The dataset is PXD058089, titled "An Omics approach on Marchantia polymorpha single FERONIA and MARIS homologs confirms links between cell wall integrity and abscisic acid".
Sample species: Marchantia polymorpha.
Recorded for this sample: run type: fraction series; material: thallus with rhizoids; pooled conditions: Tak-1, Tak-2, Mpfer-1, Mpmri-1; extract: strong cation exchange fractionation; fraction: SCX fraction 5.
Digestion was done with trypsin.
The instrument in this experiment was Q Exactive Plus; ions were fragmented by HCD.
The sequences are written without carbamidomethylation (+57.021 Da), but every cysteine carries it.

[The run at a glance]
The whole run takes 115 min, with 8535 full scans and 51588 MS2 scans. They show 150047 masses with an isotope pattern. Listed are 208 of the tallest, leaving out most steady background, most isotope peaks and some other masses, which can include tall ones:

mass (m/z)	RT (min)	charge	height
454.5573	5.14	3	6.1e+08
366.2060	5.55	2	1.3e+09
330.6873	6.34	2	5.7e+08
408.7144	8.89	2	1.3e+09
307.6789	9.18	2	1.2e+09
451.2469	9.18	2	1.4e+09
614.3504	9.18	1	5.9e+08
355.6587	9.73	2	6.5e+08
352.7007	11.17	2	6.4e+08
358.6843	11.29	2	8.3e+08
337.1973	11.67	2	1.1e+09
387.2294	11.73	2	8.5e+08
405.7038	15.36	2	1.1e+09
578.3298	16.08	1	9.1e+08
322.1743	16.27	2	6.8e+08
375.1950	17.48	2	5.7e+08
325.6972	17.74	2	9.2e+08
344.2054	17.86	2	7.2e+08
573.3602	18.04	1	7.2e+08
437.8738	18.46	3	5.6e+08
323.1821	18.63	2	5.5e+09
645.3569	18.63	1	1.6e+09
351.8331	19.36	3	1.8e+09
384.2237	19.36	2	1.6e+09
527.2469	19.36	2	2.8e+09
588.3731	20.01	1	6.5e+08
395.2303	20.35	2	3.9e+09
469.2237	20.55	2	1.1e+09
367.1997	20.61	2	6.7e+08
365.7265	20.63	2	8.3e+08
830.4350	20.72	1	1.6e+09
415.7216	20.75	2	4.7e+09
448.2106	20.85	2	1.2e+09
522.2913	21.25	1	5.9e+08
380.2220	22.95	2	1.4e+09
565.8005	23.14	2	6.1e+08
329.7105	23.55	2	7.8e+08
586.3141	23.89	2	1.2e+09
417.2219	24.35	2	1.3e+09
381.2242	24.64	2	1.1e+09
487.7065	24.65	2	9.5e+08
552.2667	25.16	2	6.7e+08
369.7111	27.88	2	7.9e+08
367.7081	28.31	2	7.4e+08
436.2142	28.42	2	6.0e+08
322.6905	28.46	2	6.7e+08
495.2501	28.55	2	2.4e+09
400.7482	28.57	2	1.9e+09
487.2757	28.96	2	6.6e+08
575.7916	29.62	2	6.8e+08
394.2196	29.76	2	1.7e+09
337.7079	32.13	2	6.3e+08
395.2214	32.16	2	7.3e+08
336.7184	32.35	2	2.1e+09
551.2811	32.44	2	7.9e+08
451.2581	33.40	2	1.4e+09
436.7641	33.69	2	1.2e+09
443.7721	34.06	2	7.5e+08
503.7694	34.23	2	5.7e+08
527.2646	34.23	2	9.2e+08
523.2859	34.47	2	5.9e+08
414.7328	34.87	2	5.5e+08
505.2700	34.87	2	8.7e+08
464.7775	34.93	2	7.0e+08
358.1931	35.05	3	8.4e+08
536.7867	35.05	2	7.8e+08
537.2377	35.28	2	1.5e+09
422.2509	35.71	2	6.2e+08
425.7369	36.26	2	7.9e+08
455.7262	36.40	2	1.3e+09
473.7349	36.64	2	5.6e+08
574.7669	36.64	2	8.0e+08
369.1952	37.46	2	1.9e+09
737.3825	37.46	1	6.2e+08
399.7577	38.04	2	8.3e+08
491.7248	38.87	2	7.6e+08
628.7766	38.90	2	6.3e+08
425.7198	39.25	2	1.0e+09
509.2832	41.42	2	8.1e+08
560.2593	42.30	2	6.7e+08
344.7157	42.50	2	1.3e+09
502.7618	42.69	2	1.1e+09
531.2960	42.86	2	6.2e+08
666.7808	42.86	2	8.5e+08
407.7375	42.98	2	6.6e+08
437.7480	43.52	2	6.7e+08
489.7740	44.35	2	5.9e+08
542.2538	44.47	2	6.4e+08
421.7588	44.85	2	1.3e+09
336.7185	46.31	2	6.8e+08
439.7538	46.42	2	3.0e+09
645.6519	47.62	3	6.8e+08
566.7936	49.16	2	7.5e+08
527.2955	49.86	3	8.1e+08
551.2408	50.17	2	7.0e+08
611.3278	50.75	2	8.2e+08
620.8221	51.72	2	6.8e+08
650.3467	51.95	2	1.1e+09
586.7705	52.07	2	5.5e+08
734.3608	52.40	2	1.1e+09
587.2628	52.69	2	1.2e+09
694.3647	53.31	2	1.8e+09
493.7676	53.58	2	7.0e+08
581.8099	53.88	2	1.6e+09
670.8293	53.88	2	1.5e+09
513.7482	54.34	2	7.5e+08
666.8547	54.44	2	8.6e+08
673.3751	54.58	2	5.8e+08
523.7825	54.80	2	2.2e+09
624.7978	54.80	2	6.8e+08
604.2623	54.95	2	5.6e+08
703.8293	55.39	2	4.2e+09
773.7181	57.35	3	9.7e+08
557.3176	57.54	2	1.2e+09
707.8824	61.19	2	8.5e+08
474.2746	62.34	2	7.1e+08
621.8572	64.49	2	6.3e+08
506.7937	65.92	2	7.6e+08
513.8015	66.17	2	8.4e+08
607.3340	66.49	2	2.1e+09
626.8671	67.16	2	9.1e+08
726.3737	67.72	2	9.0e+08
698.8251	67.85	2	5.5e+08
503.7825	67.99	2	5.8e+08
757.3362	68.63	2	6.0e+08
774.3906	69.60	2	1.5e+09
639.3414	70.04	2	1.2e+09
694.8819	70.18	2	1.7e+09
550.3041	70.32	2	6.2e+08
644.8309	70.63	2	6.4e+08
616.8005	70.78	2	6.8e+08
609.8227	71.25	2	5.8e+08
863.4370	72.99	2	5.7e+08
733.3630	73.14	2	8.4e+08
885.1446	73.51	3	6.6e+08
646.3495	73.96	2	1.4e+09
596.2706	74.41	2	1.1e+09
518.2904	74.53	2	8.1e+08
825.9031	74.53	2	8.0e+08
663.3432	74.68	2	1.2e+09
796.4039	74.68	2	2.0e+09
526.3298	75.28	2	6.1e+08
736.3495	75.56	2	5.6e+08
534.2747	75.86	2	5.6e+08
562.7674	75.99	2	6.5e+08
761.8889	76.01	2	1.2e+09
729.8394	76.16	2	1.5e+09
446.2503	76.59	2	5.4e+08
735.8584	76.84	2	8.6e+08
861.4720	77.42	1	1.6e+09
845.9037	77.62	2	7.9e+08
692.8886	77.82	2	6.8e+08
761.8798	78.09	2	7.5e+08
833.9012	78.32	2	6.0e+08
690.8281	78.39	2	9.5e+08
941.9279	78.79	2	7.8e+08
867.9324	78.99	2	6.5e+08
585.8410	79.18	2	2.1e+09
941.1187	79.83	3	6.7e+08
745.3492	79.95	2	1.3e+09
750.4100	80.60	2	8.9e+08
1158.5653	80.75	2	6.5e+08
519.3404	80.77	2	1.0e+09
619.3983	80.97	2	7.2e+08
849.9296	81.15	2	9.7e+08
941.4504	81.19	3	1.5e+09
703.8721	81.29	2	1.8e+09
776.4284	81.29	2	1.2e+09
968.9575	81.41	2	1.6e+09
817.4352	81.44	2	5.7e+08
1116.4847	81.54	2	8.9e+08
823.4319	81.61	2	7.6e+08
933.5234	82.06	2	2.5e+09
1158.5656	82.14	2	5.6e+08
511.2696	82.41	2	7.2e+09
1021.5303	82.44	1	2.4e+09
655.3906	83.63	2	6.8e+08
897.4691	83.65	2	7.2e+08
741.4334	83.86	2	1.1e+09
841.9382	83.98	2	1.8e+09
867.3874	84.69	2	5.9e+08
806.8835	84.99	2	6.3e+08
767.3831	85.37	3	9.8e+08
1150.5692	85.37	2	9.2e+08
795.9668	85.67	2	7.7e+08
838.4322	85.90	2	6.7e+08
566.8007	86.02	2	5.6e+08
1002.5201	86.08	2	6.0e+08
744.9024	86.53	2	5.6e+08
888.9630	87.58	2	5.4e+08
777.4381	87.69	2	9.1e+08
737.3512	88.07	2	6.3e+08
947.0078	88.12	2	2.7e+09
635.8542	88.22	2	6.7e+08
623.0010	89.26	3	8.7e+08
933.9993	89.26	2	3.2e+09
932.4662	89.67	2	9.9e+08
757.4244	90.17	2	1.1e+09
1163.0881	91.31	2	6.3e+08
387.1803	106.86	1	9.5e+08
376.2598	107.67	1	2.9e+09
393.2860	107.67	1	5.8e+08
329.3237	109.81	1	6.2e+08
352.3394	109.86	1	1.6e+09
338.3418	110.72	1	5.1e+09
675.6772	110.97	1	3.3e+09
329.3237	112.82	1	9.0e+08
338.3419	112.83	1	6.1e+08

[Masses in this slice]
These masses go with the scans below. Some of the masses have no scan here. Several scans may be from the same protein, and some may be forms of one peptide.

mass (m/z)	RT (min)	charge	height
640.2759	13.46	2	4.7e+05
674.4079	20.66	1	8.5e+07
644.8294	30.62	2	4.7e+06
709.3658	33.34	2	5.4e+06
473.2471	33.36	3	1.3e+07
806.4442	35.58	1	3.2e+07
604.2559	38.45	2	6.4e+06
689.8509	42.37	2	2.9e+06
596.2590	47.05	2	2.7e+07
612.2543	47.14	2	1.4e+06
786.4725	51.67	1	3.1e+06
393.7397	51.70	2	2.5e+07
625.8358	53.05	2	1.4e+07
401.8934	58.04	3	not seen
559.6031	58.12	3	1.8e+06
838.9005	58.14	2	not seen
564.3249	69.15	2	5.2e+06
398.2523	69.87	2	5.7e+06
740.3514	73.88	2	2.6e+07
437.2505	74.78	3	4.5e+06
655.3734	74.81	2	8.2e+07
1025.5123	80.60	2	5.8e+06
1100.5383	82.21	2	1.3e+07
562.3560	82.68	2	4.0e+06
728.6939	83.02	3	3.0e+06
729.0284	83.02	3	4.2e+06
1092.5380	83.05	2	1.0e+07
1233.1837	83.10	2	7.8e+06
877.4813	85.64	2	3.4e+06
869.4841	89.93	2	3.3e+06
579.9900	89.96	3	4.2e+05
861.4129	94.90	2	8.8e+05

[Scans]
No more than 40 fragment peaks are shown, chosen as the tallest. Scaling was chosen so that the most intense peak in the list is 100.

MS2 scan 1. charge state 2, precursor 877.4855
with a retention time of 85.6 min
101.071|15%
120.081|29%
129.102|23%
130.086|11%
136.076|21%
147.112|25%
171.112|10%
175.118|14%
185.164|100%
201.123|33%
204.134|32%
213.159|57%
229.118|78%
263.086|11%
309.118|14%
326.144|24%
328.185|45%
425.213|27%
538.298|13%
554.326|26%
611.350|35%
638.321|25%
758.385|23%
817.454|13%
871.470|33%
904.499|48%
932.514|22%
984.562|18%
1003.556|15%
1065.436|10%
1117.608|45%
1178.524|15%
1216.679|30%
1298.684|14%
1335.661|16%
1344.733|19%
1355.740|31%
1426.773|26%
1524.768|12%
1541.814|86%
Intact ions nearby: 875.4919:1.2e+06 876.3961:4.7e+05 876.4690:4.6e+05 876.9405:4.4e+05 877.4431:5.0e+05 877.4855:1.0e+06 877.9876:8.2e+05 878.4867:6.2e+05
Ion assignments: 147.112 is y1 | 204.134 is y2 | 554.326 is y6 | 611.350 is y7 | 758.385 is y8 | 871.470 is y9 | 984.562 is y10 | 1355.740 is y15 | 1426.773 is y16 | 229.118 is b2 | 328.185 is b3 | 129.102 is y1-H2O | 130.086 is y1-NH3 | 201.123 is a2
Peptide call: DLVAGGGSLLLM(ox)GPPGVGK
Probability correct: 0.90

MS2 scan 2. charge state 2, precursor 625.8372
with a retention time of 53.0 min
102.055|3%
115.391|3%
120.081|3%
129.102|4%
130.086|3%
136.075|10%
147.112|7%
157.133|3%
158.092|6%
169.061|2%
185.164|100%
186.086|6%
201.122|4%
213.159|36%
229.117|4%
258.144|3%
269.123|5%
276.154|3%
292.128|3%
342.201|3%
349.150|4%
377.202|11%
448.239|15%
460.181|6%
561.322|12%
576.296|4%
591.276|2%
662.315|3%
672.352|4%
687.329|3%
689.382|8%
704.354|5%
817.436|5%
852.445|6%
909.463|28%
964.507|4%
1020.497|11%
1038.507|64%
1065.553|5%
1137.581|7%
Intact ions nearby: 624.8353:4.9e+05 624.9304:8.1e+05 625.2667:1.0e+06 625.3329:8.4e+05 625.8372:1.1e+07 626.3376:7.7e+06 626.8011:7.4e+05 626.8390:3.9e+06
Ion assignments: 147.112 is y1 | 276.154 is y2 | 377.202 is y3 | 448.239 is y4 | 561.322 is y5 | 689.382 is y6 | 852.445 is y7 | 909.463 is y8 | 1038.507 is y9 | 1137.581 is y10 | 213.159 is b2 | 342.201 is b3 | 129.102 is y1-H2O | 130.086 is y1-NH3 | 258.144 is y2-H2O | 672.352 is y6-NH3 | 1020.497 is y9-H2O | 185.164 is a2 | 201.122 is int. VE-CO | 229.117 is int. VE | 292.128 is int. YQ | 349.150 is int. GYQ | 102.055 is immonium E | 136.075 is immonium Y
Peptide call: LVEGYQLATEK
Probability correct: 0.99
Looks chimeric with: NATFIQSDLNK, 2+, precursor 625.82. Ions: 186.086 is b2 | 576.296 is y5 | 704.354 is y6 | 817.436 is y7 | 964.507 is y8 | 1065.553 is y9

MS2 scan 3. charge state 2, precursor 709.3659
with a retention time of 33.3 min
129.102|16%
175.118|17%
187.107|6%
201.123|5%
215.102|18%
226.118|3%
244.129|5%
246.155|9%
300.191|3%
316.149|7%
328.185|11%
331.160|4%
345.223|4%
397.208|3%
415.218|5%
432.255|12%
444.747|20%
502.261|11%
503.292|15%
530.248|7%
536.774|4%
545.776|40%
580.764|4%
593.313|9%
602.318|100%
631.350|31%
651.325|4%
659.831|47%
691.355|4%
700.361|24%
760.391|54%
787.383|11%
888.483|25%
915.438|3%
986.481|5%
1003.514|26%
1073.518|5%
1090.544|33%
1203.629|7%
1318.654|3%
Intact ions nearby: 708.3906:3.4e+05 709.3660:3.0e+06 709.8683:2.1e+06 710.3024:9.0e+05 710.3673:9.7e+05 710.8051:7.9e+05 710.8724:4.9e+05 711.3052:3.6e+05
Ion assignments: 175.118 is y1 | 246.155 is y2 | 345.223 is y3 | 432.255 is y4 | 503.292 is y5 | 631.350 is y6 | 760.391 is y7 | 888.483 is y8 | 444.747 is y8^2 | 1003.514 is y9 | 502.261 is y9^2 | 1090.544 is y10 | 545.776 is y10^2 | 1203.629 is y11 | 602.318 is y11^2 | 1318.654 is y12 | 659.831 is y12^2 | 215.102 is b2 | 328.185 is b3 | 415.218 is b4 | 530.248 is b5 | 787.383 is b7 | 915.438 is b8 | 986.481 is b9 | 536.774 is y10-H2O^2 | 593.313 is y11-H2O^2 | 397.208 is b4-H2O | 187.107 is a2 | 300.191 is a3 | 700.361 is p-H2O^2 | 201.123 is int. LS | 244.129 is int. DK | 316.149 is int. DLS | 331.160 is int. SDK
Peptide call: VDLSDKEQASVAR
Probability correct: 0.99

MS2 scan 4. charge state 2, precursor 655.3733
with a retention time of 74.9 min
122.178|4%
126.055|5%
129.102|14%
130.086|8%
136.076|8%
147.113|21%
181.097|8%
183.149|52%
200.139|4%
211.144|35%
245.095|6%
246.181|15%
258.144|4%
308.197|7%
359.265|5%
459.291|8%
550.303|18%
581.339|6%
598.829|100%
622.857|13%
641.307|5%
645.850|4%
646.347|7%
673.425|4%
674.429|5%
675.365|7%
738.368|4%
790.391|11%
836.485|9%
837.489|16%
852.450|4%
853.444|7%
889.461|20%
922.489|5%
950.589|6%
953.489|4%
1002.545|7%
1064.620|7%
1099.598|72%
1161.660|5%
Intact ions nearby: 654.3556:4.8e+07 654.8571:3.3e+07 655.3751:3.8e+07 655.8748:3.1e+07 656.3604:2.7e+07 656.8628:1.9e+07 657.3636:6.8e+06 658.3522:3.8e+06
Ion assignments: 147.113 is y1 | 459.291 is y4 | 675.365 is y6 | 790.391 is y7 | 889.461 is y8 | 1002.545 is y9 | 1099.598 is y10 | 550.303 is y10^2 | 598.829 is y11^2 | 211.144 is b2 | 308.197 is b3 | 922.489 is b9 | 129.102 is y1-H2O | 130.086 is y1-NH3 | 258.144 is y2-NH3 | 183.149 is a2
Peptide call: LPPIVDTDALQK
Probability correct: 0.99

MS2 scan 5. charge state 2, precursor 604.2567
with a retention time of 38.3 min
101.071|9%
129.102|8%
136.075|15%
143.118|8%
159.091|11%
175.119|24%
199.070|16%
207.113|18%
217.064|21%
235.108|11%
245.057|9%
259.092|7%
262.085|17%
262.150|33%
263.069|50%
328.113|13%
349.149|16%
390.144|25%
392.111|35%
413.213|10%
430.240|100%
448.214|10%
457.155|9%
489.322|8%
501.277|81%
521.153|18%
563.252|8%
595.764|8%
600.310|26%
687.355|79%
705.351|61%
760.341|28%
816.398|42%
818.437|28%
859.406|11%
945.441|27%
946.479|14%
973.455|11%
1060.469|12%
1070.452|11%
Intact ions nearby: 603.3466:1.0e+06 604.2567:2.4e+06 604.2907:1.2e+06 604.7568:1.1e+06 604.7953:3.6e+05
Ion assignments: 175.119 is y1 | 262.150 is y2 | 430.240 is y4 | 501.277 is y5 | 687.355 is y6 | 816.398 is y7 | 945.441 is y8 | 1060.469 is y9 | 263.069 is b2 | 392.111 is b3 | 521.153 is b4 | 413.213 is y4-NH3 | 199.070 is b2-CH4SO | 245.057 is b2-H2O | 328.113 is b3-CH4SO | 457.155 is b4-CH4SO | 259.092 is int. EE | 159.091 is immonium W
Peptide call: M(ox)DEEWAPASR
Probability correct: 0.99
Looks chimeric with: M(ox)NQIGSLADSR, 2+, precursor 604.29. Ions: 262.085 is b2 | 390.144 is b3 | 448.214 is y4 | 705.351 is y7 | 818.437 is y8

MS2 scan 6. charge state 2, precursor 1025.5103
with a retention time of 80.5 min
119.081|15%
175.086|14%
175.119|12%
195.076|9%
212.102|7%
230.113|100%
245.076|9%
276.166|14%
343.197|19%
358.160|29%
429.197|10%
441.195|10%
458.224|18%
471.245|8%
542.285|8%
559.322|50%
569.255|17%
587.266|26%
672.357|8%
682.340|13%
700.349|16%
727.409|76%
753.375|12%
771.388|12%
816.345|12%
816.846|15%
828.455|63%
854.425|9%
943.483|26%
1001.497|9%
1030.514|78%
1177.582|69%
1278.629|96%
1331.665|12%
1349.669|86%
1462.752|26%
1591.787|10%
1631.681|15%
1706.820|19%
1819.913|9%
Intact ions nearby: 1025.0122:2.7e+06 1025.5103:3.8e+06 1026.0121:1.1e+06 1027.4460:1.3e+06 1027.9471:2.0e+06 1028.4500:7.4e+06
Ion assignments: 175.119 is y1 | 276.166 is y2 | 559.322 is y5 | 727.409 is y7 | 828.455 is y8 | 943.483 is y9 | 1030.514 is y10 | 1177.582 is y11 | 1278.629 is y12 | 1349.669 is y13 | 1462.752 is y14 | 1591.787 is y15 | 1706.820 is y16 | 1819.913 is y17 | 230.113 is b2 | 343.197 is b3 | 458.224 is b4 | 587.266 is b5 | 700.349 is b6 | 771.388 is b7 | 1331.665 is y13-H2O | 212.102 is b2-H2O | 441.195 is b4-NH3 | 569.255 is b5-H2O | 682.340 is b6-H2O | 753.375 is b7-H2O | 854.425 is b8-H2O | 1001.497 is b9-H2O | 672.357 is a6 | 245.076 is int. DE | 358.160 is int. IDE | 429.197 is int. DELA | 471.245 is int. IDEL
Peptide call: TQIDELATFSDTPAPSVTR selected as M+1
Probability correct: 0.99

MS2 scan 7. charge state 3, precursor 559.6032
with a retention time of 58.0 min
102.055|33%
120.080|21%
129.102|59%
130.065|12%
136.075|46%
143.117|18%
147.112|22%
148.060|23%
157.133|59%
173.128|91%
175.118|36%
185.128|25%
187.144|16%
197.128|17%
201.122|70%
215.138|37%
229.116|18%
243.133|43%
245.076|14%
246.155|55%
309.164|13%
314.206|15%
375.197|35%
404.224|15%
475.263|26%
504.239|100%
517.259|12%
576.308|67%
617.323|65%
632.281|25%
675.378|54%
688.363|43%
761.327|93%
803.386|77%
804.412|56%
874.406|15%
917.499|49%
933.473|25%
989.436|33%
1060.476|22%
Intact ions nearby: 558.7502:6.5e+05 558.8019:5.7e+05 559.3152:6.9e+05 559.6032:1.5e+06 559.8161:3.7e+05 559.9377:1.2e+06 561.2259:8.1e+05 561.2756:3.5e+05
Ion assignments: 175.118 is y1 | 246.155 is y2 | 375.197 is y3 | 504.239 is y4 | 617.323 is y5 | 309.164 is y5^2 | 688.363 is y6 | 803.386 is y7 | 517.259 is b5 | 632.281 is b6 | 761.327 is b7 | 874.406 is b8 | 989.436 is b9 | 1060.476 is b10 | 157.133 is int. AL-CO | 185.128 is int. AL | 201.122 is int. ID-CO | 215.138 is int. EI-CO | 229.116 is int. ID | 243.133 is int. EI | 245.076 is int. ED | 102.055 is immonium E
Peptide call: KATSEDEIDALEEAR
Probability correct: 0.99

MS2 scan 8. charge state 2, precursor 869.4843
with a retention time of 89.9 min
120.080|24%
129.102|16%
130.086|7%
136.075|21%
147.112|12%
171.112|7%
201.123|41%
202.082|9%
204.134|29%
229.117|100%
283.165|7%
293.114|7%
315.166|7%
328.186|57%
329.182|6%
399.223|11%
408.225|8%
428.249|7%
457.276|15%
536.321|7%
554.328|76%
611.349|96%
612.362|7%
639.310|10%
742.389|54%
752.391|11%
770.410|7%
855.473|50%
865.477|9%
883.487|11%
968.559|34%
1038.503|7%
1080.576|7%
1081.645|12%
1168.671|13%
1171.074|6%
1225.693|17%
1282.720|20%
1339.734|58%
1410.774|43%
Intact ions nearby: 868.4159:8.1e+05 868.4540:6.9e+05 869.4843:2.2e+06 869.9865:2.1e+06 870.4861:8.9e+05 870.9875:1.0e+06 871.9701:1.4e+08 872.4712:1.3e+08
Compared with scan 1, this peptide measures about 16.00 Da lighter. Shared peaks include scan 1's b2, b3, y1, y2, y6 and y7. Shifted by that mass: scan 1's y8 to 742.389, y9 to 855.473, y10 to 968.559, y15 to 1339.734, y16 to 1410.774.
Ion assignments: 147.112 is y1 | 204.134 is y2 | 457.276 is y5 | 554.328 is y6 | 611.349 is y7 | 742.389 is y8 | 855.473 is y9 | 968.559 is y10 | 1081.645 is y11 | 1168.671 is y12 | 1225.693 is y13 | 1282.720 is y14 | 1339.734 is y15 | 1410.774 is y16 | 229.117 is b2 | 328.186 is b3 | 399.223 is b4 | 883.487 is b10 | 129.102 is y1-H2O | 130.086 is y1-NH3 | 639.310 is b8-H2O | 752.391 is b9-H2O | 865.477 is b10-H2O | 201.123 is a2 | 171.112 is int. VA | 202.082 is int. GGS | 315.166 is int. GGSL | 408.225 is int. PPGVG
Peptide call: DLVAGGGSLLLMGPPGVGK
Probability correct: 0.99

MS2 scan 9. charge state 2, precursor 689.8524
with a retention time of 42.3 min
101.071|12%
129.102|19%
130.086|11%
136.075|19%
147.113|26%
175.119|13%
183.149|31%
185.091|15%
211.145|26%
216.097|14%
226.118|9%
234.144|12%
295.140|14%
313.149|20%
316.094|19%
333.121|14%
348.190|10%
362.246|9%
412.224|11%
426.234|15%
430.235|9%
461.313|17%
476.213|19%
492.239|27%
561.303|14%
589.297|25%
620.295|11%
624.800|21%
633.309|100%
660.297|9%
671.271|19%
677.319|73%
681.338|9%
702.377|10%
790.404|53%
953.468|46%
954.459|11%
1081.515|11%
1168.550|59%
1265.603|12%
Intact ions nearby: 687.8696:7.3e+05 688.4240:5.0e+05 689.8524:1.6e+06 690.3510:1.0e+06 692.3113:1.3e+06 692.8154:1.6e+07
Ion assignments: 147.113 is y1 | 234.144 is y2 | 348.190 is y3 | 492.239 is y5 | 620.295 is y6 | 677.319 is y7 | 790.404 is y8 | 953.468 is y9 | 1081.515 is y10 | 1168.550 is y11 | 1265.603 is y12 | 633.309 is y12^2 | 211.145 is b2 | 426.234 is b4 | 589.297 is b5 | 702.377 is b6 | 129.102 is y1-H2O | 130.086 is y1-NH3 | 660.297 is y7-NH3 | 624.800 is y12-NH3^2 | 183.149 is a2 | 561.303 is a5 | 681.338 is p-NH3^2 | 185.091 is int. PS | 216.097 is int. SQ | 295.140 is int. PSQ-H2O | 313.149 is int. PSQ | 476.213 is int. PSQY | 101.071 is immonium Q | 136.075 is immonium Y
Peptide call: LPSQYLGQGSNSK
Probability correct: 0.99

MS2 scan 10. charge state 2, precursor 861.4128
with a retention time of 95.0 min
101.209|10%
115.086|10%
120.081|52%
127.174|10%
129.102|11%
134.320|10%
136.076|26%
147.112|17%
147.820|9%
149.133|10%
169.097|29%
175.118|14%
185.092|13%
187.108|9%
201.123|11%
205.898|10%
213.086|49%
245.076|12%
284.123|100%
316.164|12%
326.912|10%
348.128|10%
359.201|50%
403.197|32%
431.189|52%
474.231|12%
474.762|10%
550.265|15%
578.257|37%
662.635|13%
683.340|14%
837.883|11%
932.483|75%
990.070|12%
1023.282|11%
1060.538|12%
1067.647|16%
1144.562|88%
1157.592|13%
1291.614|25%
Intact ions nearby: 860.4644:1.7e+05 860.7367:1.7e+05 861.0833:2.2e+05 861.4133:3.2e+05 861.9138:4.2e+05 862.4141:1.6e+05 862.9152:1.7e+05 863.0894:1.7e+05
Ion assignments: 175.118 is y1 | 359.201 is y3 | 474.231 is y4 | 932.483 is y8 | 1144.562 is y10 | 1291.614 is y11 | 213.086 is b2 | 284.123 is b3 | 431.189 is b4 | 578.257 is b5 | 185.092 is a2 | 403.197 is a4 | 550.265 is a5 | 169.097 is int. PA | 316.164 is int. PAF | 120.081 is immonium F
Peptide call: DPAFFPDPLTFDPSR
Probability correct: 0.98

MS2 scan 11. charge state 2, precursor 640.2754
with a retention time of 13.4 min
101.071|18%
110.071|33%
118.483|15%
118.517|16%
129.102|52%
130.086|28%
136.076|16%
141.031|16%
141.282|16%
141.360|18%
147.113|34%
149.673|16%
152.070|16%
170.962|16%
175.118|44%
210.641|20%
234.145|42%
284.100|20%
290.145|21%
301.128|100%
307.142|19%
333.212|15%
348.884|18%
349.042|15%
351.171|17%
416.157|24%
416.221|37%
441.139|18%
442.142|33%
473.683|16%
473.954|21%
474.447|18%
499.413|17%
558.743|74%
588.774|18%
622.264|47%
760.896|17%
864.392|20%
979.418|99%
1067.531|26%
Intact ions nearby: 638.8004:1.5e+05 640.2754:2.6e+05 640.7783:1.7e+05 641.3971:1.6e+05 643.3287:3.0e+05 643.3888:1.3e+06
Ion assignments: 147.113 is y1 | 234.145 is y2 | 333.212 is y3 | 864.392 is y8 | 979.418 is y9 | 558.743 is y10^2 | 301.128 is b2 | 416.157 is b3 | 129.102 is y1-H2O | 130.086 is y1-NH3 | 110.071 is immonium H | 136.076 is immonium Y
Peptide call: YHDASEEDVSK
Probability correct: 0.95

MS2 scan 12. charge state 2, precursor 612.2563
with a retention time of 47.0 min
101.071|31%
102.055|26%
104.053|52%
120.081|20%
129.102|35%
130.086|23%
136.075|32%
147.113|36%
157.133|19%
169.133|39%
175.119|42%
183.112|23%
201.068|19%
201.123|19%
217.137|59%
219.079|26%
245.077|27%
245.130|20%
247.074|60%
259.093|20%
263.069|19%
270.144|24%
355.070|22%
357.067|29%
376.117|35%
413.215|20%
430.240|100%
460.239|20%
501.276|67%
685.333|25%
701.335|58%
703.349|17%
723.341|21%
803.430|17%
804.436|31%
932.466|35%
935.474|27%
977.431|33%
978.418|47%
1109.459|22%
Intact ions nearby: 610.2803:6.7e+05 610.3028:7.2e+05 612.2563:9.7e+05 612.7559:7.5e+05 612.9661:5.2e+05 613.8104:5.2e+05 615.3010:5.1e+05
Against scan 5, the neutral mass is about 16.00 Da heavier. The peaks in common include scan 5's y1, y4 and y5.
Ion assignments: 175.119 is y1 | 430.240 is y4 | 501.276 is y5 | 977.431 is y8 | 247.074 is b2 | 376.117 is b3 | 413.215 is y4-NH3 | 701.335 is y6-H2O | 219.079 is a2 | 102.055 is immonium E | 104.053 is immonium M
Peptide call: MDEEW(diox)APASR
Probability correct: 0.90

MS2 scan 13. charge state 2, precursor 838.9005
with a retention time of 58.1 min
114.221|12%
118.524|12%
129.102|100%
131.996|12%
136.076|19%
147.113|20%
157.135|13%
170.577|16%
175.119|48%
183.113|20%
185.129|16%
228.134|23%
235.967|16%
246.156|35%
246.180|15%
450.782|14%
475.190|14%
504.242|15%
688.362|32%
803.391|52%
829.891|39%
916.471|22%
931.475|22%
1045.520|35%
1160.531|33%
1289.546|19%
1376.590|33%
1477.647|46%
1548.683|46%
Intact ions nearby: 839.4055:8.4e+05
The same neutral mass as scan 7, in a different charge state and at about the same time. Recurring here: scan 7's y1, y2, y4, y6 and y7.
Ion assignments: 175.119 is y1 | 246.156 is y2 | 504.242 is y4 | 688.362 is y6 | 803.391 is y7 | 916.471 is y8 | 1045.520 is y9 | 1160.531 is y10 | 1477.647 is y13 | 1548.683 is y14 | 183.113 is b2-NH3 | 829.891 is p-H2O^2 | 157.135 is int. AL-CO | 185.129 is int. AL
Peptide call: KATSEDEIDALEEAR
Probability correct: 0.99

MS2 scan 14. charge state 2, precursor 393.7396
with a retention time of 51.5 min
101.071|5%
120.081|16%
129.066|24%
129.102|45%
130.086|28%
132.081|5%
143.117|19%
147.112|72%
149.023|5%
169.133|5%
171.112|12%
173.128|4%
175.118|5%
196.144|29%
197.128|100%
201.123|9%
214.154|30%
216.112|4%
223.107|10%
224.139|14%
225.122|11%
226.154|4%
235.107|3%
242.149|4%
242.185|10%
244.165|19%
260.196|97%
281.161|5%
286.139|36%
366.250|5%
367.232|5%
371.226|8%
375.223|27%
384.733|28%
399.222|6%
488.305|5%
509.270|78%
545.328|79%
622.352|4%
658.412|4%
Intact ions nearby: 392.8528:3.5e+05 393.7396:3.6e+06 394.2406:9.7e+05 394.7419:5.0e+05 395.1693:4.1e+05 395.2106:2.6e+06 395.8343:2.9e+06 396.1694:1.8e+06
Ion assignments: 147.112 is y1 | 260.196 is y2 | 375.223 is y3 | 488.305 is y4 | 545.328 is y5 | 658.412 is y6 | 242.149 is b2 | 129.102 is y1-H2O | 130.086 is y1-NH3 | 242.185 is y2-H2O | 224.139 is b2-H2O | 225.122 is b2-NH3 | 281.161 is b3-H2O | 509.270 is b5-H2O | 622.352 is b6-H2O | 101.071 is a1 | 214.154 is a2 | 384.733 is p-H2O^2 | 143.117 is int. IG-CO | 171.112 is int. IG | 286.139 is int. GLD | 399.222 is int. IGLD
Peptide call: QIGLDIK
Probability correct: 0.99

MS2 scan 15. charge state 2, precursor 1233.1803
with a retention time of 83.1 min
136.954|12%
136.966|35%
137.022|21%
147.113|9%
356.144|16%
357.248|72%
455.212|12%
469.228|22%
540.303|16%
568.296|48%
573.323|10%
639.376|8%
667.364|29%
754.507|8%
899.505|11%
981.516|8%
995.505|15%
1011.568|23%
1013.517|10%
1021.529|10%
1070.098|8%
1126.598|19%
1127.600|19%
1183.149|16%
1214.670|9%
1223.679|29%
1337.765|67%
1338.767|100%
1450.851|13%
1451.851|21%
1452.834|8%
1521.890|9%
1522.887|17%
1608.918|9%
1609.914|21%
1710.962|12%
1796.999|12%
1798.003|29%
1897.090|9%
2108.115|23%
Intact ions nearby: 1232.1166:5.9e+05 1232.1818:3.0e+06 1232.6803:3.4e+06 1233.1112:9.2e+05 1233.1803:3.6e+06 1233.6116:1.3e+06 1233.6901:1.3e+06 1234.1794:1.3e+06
Ion assignments: -
Peptide call: not identified

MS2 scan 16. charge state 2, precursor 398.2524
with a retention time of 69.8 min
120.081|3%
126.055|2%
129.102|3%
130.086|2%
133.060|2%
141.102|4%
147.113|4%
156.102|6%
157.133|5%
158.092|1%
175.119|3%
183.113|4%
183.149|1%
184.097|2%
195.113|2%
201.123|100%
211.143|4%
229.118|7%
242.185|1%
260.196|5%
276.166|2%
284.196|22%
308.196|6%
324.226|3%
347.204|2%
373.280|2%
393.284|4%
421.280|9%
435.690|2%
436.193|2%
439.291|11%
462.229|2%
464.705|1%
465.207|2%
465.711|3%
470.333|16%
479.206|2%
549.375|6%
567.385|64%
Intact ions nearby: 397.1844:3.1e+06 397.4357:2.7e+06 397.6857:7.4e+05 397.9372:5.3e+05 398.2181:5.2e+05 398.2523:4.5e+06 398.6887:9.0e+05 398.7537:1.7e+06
Ion assignments: 147.113 is y1 | 260.196 is y2 | 373.280 is y3 | 470.333 is y4 | 567.385 is y5 | 284.196 is y5^2 | 229.118 is b2 | 129.102 is y1-H2O | 130.086 is y1-NH3 | 242.185 is y2-H2O | 201.123 is a2 | 183.149 is int. IP-CO | 195.113 is int. PP | 211.143 is int. IP | 308.196 is int. IPP | 324.226 is int. PLL | 421.280 is int. IPPL
Peptide call: DIPPLLK
Probability correct: 0.99

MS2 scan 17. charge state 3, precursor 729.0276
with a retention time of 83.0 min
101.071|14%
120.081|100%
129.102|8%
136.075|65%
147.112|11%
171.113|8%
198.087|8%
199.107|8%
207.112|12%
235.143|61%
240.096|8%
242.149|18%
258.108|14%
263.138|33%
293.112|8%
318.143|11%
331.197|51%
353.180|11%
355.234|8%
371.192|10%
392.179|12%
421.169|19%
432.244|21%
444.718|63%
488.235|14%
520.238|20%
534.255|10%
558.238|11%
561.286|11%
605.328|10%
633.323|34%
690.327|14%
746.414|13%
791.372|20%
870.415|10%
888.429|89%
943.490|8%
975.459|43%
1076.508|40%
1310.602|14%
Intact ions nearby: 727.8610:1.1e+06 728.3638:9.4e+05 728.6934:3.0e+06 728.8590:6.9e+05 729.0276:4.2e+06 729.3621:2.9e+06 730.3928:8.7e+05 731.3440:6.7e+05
Ion assignments: 147.112 is y1 | 331.197 is y3 | 432.244 is y4 | 561.286 is y5 | 690.327 is y6 | 791.372 is y7 | 888.429 is y8 | 444.718 is y8^2 | 975.459 is y9 | 488.235 is y9^2 | 1076.508 is y10 | 1310.602 is y12 | 263.138 is b2 | 392.179 is b3 | 520.238 is b4 | 633.323 is b5 | 129.102 is y1-H2O | 870.415 is y8-H2O | 943.490 is b8-H2O | 235.143 is a2 | 605.328 is a5 | 171.113 is int. PT-CO | 199.107 is int. PT | 240.096 is int. EQ-H2O | 242.149 is int. QI | 258.108 is int. EQ | 293.112 is int. YE | 353.180 is int. EQI-H2O | 355.234 is int. QIL | 371.192 is int. EQI | 421.169 is int. YEQ | 534.255 is int. YEQI | 558.238 is int. PTEET | 101.071 is immonium Q | 120.081 is immonium F | 136.075 is immonium Y
Peptide call: VYEQILQSFTSPTEETPSK selected as M+1
Probability correct: 0.99

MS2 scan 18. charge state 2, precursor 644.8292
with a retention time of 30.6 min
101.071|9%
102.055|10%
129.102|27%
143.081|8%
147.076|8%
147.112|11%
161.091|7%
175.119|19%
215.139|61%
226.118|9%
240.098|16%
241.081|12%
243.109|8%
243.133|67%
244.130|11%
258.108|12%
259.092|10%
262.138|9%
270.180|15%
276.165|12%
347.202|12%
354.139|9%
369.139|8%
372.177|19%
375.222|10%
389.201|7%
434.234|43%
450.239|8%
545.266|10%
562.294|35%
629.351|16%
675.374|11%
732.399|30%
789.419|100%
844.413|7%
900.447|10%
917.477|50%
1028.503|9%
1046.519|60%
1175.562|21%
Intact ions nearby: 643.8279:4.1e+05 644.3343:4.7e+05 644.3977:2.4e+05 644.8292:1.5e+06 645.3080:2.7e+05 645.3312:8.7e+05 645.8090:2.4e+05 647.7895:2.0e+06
Ion assignments: 175.119 is y1 | 276.165 is y2 | 347.202 is y3 | 434.234 is y4 | 562.294 is y5 | 675.374 is y6 | 732.399 is y7 | 789.419 is y8 | 917.477 is y9 | 1046.519 is y10 | 1175.562 is y11 | 243.133 is b2 | 372.177 is b3 | 545.266 is y5-NH3 | 900.447 is y9-NH3 | 450.239 is y9-H2O^2 | 1028.503 is y10-H2O | 215.139 is a2 | 240.098 is int. EQ-H2O | 241.081 is int. EE-H2O | 243.109 is int. QGG | 258.108 is int. EQ | 259.092 is int. EE | 101.071 is immonium Q | 102.055 is immonium E
Peptide call: IEEQGGLQSATR
Probability correct: 0.99

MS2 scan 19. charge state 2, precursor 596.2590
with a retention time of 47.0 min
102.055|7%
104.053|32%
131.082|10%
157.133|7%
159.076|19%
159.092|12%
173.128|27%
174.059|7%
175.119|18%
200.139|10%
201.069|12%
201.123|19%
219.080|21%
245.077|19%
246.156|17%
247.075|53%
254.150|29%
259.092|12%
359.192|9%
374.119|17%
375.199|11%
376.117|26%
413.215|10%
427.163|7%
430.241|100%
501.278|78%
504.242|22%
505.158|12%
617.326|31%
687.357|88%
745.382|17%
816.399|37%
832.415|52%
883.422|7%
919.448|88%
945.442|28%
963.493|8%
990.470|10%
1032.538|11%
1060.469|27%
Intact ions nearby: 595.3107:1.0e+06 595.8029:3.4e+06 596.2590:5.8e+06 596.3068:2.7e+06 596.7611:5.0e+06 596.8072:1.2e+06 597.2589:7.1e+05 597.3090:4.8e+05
Compared with scan 5, the neutral mass is about 16.00 Da lighter. The peaks in common include scan 5's y1, y4, y5, y6, y7, y8 and y9. Shifted by that mass: that scan's b2 to 247.075, b3 to 376.117, b4 to 505.158.
Ion assignments: 175.119 is y1 | 430.241 is y4 | 501.278 is y5 | 687.357 is y6 | 816.399 is y7 | 945.442 is y8 | 1060.469 is y9 | 247.075 is b2 | 376.117 is b3 | 505.158 is b4 | 413.215 is y4-NH3 | 219.080 is a2 | 245.077 is int. DE | 259.092 is int. EE | 374.119 is int. DEE | 102.055 is immonium E | 104.053 is immonium M | 159.092 is immonium W
Peptide call: MDEEWAPASR
Probability correct: 0.99
Looks chimeric with: ASLSSQLEEAR, 2+, precursor 595.80. Ions: 159.076 is b2 | 246.156 is y2 | 359.192 is b4 | 375.199 is y3 | 504.242 is y4 | 617.326 is y5 | 745.382 is y6 | 832.415 is y7 | 919.448 is y8 | 1032.538 is y9

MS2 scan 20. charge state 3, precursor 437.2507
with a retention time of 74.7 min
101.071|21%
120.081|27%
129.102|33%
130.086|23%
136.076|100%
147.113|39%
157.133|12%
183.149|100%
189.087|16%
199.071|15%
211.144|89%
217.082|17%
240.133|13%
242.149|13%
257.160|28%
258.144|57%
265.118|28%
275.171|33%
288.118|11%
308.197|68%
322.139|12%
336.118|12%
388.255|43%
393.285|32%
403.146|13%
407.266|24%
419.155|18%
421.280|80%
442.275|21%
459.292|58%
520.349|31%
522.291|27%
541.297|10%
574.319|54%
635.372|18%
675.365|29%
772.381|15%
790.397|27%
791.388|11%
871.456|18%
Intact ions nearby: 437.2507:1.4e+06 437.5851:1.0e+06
Same neutral mass as scan 4, at another charge and at about the same time. Shared peaks include scan 4's b2, b3, y1, y4, y6 and y7.
Ion assignments: 147.113 is y1 | 275.171 is y2 | 388.255 is y3 | 459.292 is y4 | 574.319 is y5 | 675.365 is y6 | 790.397 is y7 | 211.144 is b2 | 308.197 is b3 | 421.280 is b4 | 520.349 is b5 | 635.372 is b6 | 129.102 is y1-H2O | 130.086 is y1-NH3 | 257.160 is y2-H2O | 258.144 is y2-NH3 | 772.381 is y7-H2O | 871.456 is y8-H2O | 541.297 is y10-H2O^2 | 183.149 is a2 | 393.285 is a4 | 189.087 is int. DT-CO | 199.071 is int. DT-H2O | 217.082 is int. DT | 242.149 is int. LQ | 288.118 is int. TDA | 403.146 is int. DTDA | 407.266 is int. PPIV | 522.291 is int. PPIVD | 101.071 is immonium Q
Peptide call: LPPIVDTDALQK
Probability correct: 0.95

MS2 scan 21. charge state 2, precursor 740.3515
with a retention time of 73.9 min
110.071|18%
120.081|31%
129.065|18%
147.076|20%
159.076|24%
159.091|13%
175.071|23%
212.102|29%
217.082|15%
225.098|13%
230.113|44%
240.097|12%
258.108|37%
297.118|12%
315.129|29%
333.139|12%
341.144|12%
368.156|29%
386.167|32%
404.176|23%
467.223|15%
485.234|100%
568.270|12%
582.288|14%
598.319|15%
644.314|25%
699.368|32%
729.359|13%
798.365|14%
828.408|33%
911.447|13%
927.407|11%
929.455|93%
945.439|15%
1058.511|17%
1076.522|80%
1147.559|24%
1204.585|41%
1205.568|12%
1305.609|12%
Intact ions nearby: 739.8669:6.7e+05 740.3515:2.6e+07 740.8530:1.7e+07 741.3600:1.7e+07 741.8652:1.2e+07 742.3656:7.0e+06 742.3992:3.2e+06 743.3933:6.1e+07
Ion assignments: 485.234 is y4 | 598.319 is y5 | 699.368 is y6 | 828.408 is y7 | 929.455 is y8 | 1076.522 is y9 | 1147.559 is y10 | 1204.585 is y11 | 175.071 is b2 | 333.139 is b4 | 404.176 is b5 | 467.223 is y4-H2O | 911.447 is y8-H2O | 1058.511 is y9-H2O | 644.314 is y12-H2O^2 | 258.108 is b3-H2O | 315.129 is b4-H2O | 386.167 is b5-H2O | 147.076 is a2 | 129.065 is int. GA | 159.076 is int. TG | 212.102 is int. TGA-H2O | 217.082 is int. SE | 225.098 is int. HS | 230.113 is int. TGA | 110.071 is immonium H | 120.081 is immonium F
Peptide call: SSTGAFTETIHSEL
Probability correct: 0.99

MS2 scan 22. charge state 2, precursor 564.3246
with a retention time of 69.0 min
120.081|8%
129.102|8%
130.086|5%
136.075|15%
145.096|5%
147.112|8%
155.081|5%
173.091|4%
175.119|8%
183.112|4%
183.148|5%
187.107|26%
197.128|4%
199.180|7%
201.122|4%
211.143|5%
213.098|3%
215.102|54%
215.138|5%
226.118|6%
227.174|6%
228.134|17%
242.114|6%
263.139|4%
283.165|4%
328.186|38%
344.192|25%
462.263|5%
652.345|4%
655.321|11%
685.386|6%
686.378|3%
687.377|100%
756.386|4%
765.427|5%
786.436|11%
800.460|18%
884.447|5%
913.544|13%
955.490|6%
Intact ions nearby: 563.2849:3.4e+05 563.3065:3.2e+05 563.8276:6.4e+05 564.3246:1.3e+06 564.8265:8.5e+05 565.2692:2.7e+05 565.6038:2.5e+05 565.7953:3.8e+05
Ion assignments: 175.119 is y1 | 462.263 is y4 | 687.377 is y6 | 344.192 is y6^2 | 800.460 is y7 | 913.544 is y8 | 215.102 is b2 | 328.186 is b3 | 187.107 is a2 | 183.112 is int. VT-H2O | 183.148 is int. LP-CO | 199.180 is int. LL-CO | 201.122 is int. VT | 211.143 is int. LP | 226.118 is int. PQ | 227.174 is int. LL | 228.134 is int. QV
Peptide call: DVLLPQVTSR
Probability correct: 0.99

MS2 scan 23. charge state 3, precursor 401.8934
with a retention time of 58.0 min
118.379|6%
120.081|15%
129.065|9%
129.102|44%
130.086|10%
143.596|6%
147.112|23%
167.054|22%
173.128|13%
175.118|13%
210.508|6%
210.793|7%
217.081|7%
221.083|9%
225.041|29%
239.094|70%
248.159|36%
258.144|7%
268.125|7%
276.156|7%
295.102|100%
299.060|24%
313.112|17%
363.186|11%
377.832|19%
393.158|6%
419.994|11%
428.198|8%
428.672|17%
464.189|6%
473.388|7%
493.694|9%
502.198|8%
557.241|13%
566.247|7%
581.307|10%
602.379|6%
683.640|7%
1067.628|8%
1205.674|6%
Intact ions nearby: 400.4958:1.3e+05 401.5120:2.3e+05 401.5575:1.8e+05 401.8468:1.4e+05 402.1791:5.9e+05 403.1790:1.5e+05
Ion assignments: -
Peptide call: unassigned

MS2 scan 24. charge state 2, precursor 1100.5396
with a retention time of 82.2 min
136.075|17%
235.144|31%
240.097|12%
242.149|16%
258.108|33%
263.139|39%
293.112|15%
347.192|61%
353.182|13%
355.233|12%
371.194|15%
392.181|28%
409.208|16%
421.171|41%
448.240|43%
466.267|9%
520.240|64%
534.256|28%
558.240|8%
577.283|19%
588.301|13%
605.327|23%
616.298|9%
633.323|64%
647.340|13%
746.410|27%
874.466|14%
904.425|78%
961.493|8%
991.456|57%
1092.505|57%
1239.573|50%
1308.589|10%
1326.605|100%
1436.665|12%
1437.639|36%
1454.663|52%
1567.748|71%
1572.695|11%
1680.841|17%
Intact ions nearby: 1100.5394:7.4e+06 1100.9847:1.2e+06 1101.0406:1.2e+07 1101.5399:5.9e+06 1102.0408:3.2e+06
Ion assignments: 347.192 is y3 | 448.240 is y4 | 577.283 is y5 | 904.425 is y8 | 991.456 is y9 | 1092.505 is y10 | 1239.573 is y11 | 1326.605 is y12 | 1454.663 is y13 | 1567.748 is y14 | 1680.841 is y15 | 263.139 is b2 | 392.181 is b3 | 520.240 is b4 | 633.323 is b5 | 746.410 is b6 | 874.466 is b7 | 961.493 is b8 | 1308.589 is y12-H2O | 1436.665 is y13-H2O | 1437.639 is y13-NH3 | 616.298 is b5-NH3 | 235.144 is a2 | 605.327 is a5 | 240.097 is int. EQ-H2O | 242.149 is int. QI | 258.108 is int. EQ | 293.112 is int. YE | 353.182 is int. EQI-H2O | 355.233 is int. QIL | 371.194 is int. EQI | 421.171 is int. YEQ | 534.256 is int. YEQI | 558.240 is int. PTEET | 136.075 is immonium Y
Peptide call: VYEQILQSFTSPTEETP(ox)SK
Probability correct: 0.75
Lower-ranked matches: something unlisted (prob. 0.25)

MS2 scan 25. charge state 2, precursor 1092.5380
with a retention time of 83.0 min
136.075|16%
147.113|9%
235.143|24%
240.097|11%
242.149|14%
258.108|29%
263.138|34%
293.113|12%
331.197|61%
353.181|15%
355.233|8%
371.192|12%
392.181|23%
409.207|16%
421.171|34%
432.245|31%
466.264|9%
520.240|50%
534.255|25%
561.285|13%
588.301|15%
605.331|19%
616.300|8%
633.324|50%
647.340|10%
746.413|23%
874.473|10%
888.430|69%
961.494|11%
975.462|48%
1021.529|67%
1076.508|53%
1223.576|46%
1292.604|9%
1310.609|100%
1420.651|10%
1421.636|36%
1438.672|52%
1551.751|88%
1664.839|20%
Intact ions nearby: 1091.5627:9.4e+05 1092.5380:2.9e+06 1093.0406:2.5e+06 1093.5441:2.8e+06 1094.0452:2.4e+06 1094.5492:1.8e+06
Ion assignments: 147.113 is y1 | 331.197 is y3 | 432.245 is y4 | 561.285 is y5 | 888.430 is y8 | 975.462 is y9 | 1076.508 is y10 | 1223.576 is y11 | 1310.609 is y12 | 1438.672 is y13 | 1551.751 is y14 | 1664.839 is y15 | 263.138 is b2 | 392.181 is b3 | 520.240 is b4 | 633.324 is b5 | 746.413 is b6 | 874.473 is b7 | 961.494 is b8 | 1292.604 is y12-H2O | 1420.651 is y13-H2O | 1421.636 is y13-NH3 | 616.300 is b5-NH3 | 235.143 is a2 | 605.331 is a5 | 240.097 is int. EQ-H2O | 242.149 is int. QI | 258.108 is int. EQ | 293.113 is int. YE | 353.181 is int. EQI-H2O | 355.233 is int. QIL | 371.192 is int. EQI | 421.171 is int. YEQ | 534.255 is int. YEQI | 136.075 is immonium Y
Peptide call: VYEQILQSFTSPTEETPSK
Probability correct: 0.99

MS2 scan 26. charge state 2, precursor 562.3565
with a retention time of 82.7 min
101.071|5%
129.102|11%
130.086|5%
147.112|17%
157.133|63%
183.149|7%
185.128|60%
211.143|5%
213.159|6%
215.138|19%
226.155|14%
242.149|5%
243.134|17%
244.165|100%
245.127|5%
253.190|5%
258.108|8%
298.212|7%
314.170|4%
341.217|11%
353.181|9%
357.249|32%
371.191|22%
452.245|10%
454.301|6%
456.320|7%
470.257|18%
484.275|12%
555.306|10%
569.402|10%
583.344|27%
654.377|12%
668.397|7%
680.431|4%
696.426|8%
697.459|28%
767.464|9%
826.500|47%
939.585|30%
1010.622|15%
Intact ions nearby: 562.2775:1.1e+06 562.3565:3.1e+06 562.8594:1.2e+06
Ion assignments: 147.112 is y1 | 244.165 is y2 | 357.249 is y3 | 456.320 is y4 | 569.402 is y5 | 697.459 is y6 | 826.500 is y7 | 939.585 is y8 | 1010.622 is y9 | 185.128 is b2 | 298.212 is b3 | 668.397 is b6 | 767.464 is b7 | 129.102 is y1-H2O | 130.086 is y1-NH3 | 226.155 is y2-H2O | 680.431 is y6-NH3 | 157.133 is a2 | 183.149 is int. IP-CO | 211.143 is int. IP | 213.159 is int. LV | 215.138 is int. IE-CO | 242.149 is int. QL | 243.134 is int. IE | 258.108 is int. EQ | 314.170 is int. AIE | 341.217 is int. QLV | 353.181 is int. IEQ-H2O | 371.191 is int. IEQ | 454.301 is int. QLVI | 470.257 is int. EQLV | 484.275 is int. IEQL | 101.071 is immonium Q
Peptide call: LAIEQLVIPK
Probability correct: 0.99

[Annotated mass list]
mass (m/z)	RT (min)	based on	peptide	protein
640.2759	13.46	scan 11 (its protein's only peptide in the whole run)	YHDASEEDVSK	Retinoblastoma-related protein (A0A2R6W850) (rests on one peptide)
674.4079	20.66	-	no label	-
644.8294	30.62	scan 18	IEEQGGLQSATR	AAA+ ATPase domain-containing protein (A0AAF6BLB7)
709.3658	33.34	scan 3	VDLSDKEQASVAR	N-acyl-aliphatic-L-amino acid amidohydrolase (A0A176W631)
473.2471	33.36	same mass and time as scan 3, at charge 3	VDLSDKEQASVAR	N-acyl-aliphatic-L-amino acid amidohydrolase (A0A176W631)
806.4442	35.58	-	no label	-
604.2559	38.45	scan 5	M(ox)DEEWAPASR	N-acyl-aliphatic-L-amino acid amidohydrolase (A0A176W631)
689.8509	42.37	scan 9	LPSQYLGQGSNSK	Transmembrane adaptor Erv26 (A0A176W7T0)
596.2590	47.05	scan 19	MDEEWAPASR	N-acyl-aliphatic-L-amino acid amidohydrolase (A0A176W631)
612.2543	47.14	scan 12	MDEEW(diox)APASR	N-acyl-aliphatic-L-amino acid amidohydrolase (A0A176W631)
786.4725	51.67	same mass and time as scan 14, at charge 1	QIGLDIK	N-acyl-aliphatic-L-amino acid amidohydrolase (A0A176W631)
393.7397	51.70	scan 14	QIGLDIK	N-acyl-aliphatic-L-amino acid amidohydrolase (A0A176W631)
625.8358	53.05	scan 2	LVEGYQLATEK	AAA+ ATPase domain-containing protein (A0AAF6BLB7)
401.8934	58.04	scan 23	no label	-
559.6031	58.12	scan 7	KATSEDEIDALEEAR	AAA+ ATPase domain-containing protein (A0AAF6BLB7)
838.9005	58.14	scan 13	KATSEDEIDALEEAR	AAA+ ATPase domain-containing protein (A0AAF6BLB7)
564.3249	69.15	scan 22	DVLLPQVTSR	Transmembrane adaptor Erv26 (A0A176W7T0)
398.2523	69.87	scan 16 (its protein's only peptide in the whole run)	DIPPLLK	Uncharacterized protein (A0A176WE81) (rests on one peptide)
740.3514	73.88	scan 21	SSTGAFTETIHSEL	N-acyl-aliphatic-L-amino acid amidohydrolase (A0A176W631)
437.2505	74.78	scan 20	LPPIVDTDALQK	N-acyl-aliphatic-L-amino acid amidohydrolase (A0A176W631)
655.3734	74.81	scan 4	LPPIVDTDALQK	N-acyl-aliphatic-L-amino acid amidohydrolase (A0A176W631)
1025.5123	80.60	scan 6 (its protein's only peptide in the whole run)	TQIDELATFSDTPAPSVTR selected as M+1	Peptidase M20 dimerisation domain-containing protein (A0A176W4M9) (rests on one peptide)
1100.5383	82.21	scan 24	VYEQILQSFTSPTEETP(ox)SK (uncertain)	N-acyl-aliphatic-L-amino acid amidohydrolase (A0A176W631), if the peptide is right
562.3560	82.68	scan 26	LAIEQLVIPK	AAA+ ATPase domain-containing protein (A0AAF6BLB7)
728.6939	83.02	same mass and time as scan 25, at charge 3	VYEQILQSFTSPTEETPSK	N-acyl-aliphatic-L-amino acid amidohydrolase (A0A176W631)
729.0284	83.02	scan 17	VYEQILQSFTSPTEETPSK selected as M+1	N-acyl-aliphatic-L-amino acid amidohydrolase (A0A176W631)
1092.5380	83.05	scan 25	VYEQILQSFTSPTEETPSK	N-acyl-aliphatic-L-amino acid amidohydrolase (A0A176W631)
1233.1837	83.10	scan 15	no label	-
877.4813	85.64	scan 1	DLVAGGGSLLLM(ox)GPPGVGK	AAA+ ATPase domain-containing protein (A0AAF6BLB7)
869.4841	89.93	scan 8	DLVAGGGSLLLMGPPGVGK	AAA+ ATPase domain-containing protein (A0AAF6BLB7)
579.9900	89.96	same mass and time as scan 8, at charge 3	DLVAGGGSLLLMGPPGVGK	AAA+ ATPase domain-containing protein (A0AAF6BLB7)
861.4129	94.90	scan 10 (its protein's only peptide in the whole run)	DPAFFPDPLTFDPSR	DnaJ homologue subfamily C member 28 conserved domain-containing protein (A0A176WCV6) (rests on one peptide)

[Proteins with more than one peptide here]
- Scans 1, 2, 7, 8, 13, 18 and 26: 5 peptides of AAA+ ATPase domain-containing protein (Mp_5g22990, A0AAF6BLB7). These scans cover residues 262-280, 631-667 and 687-697 of its 746 residues.
- Scans 3, 4, 5, 12, 14, 17, 19, 20, 21 and 25: 6 peptides of N-acyl-aliphatic-L-amino acid amidohydrolase (AXG93_2175s1230, A0A176W631). These scans cover residues 40-52, 81-87, 319-330, 332-341 and 439-471 of its 471 residues. Scan 24 may belong here too.
- Scans 9 and 22: 2 peptides of Transmembrane adaptor Erv26 (AXG93_115s1450, A0A176W7T0). These scans cover residues 208-230 of its 232 residues.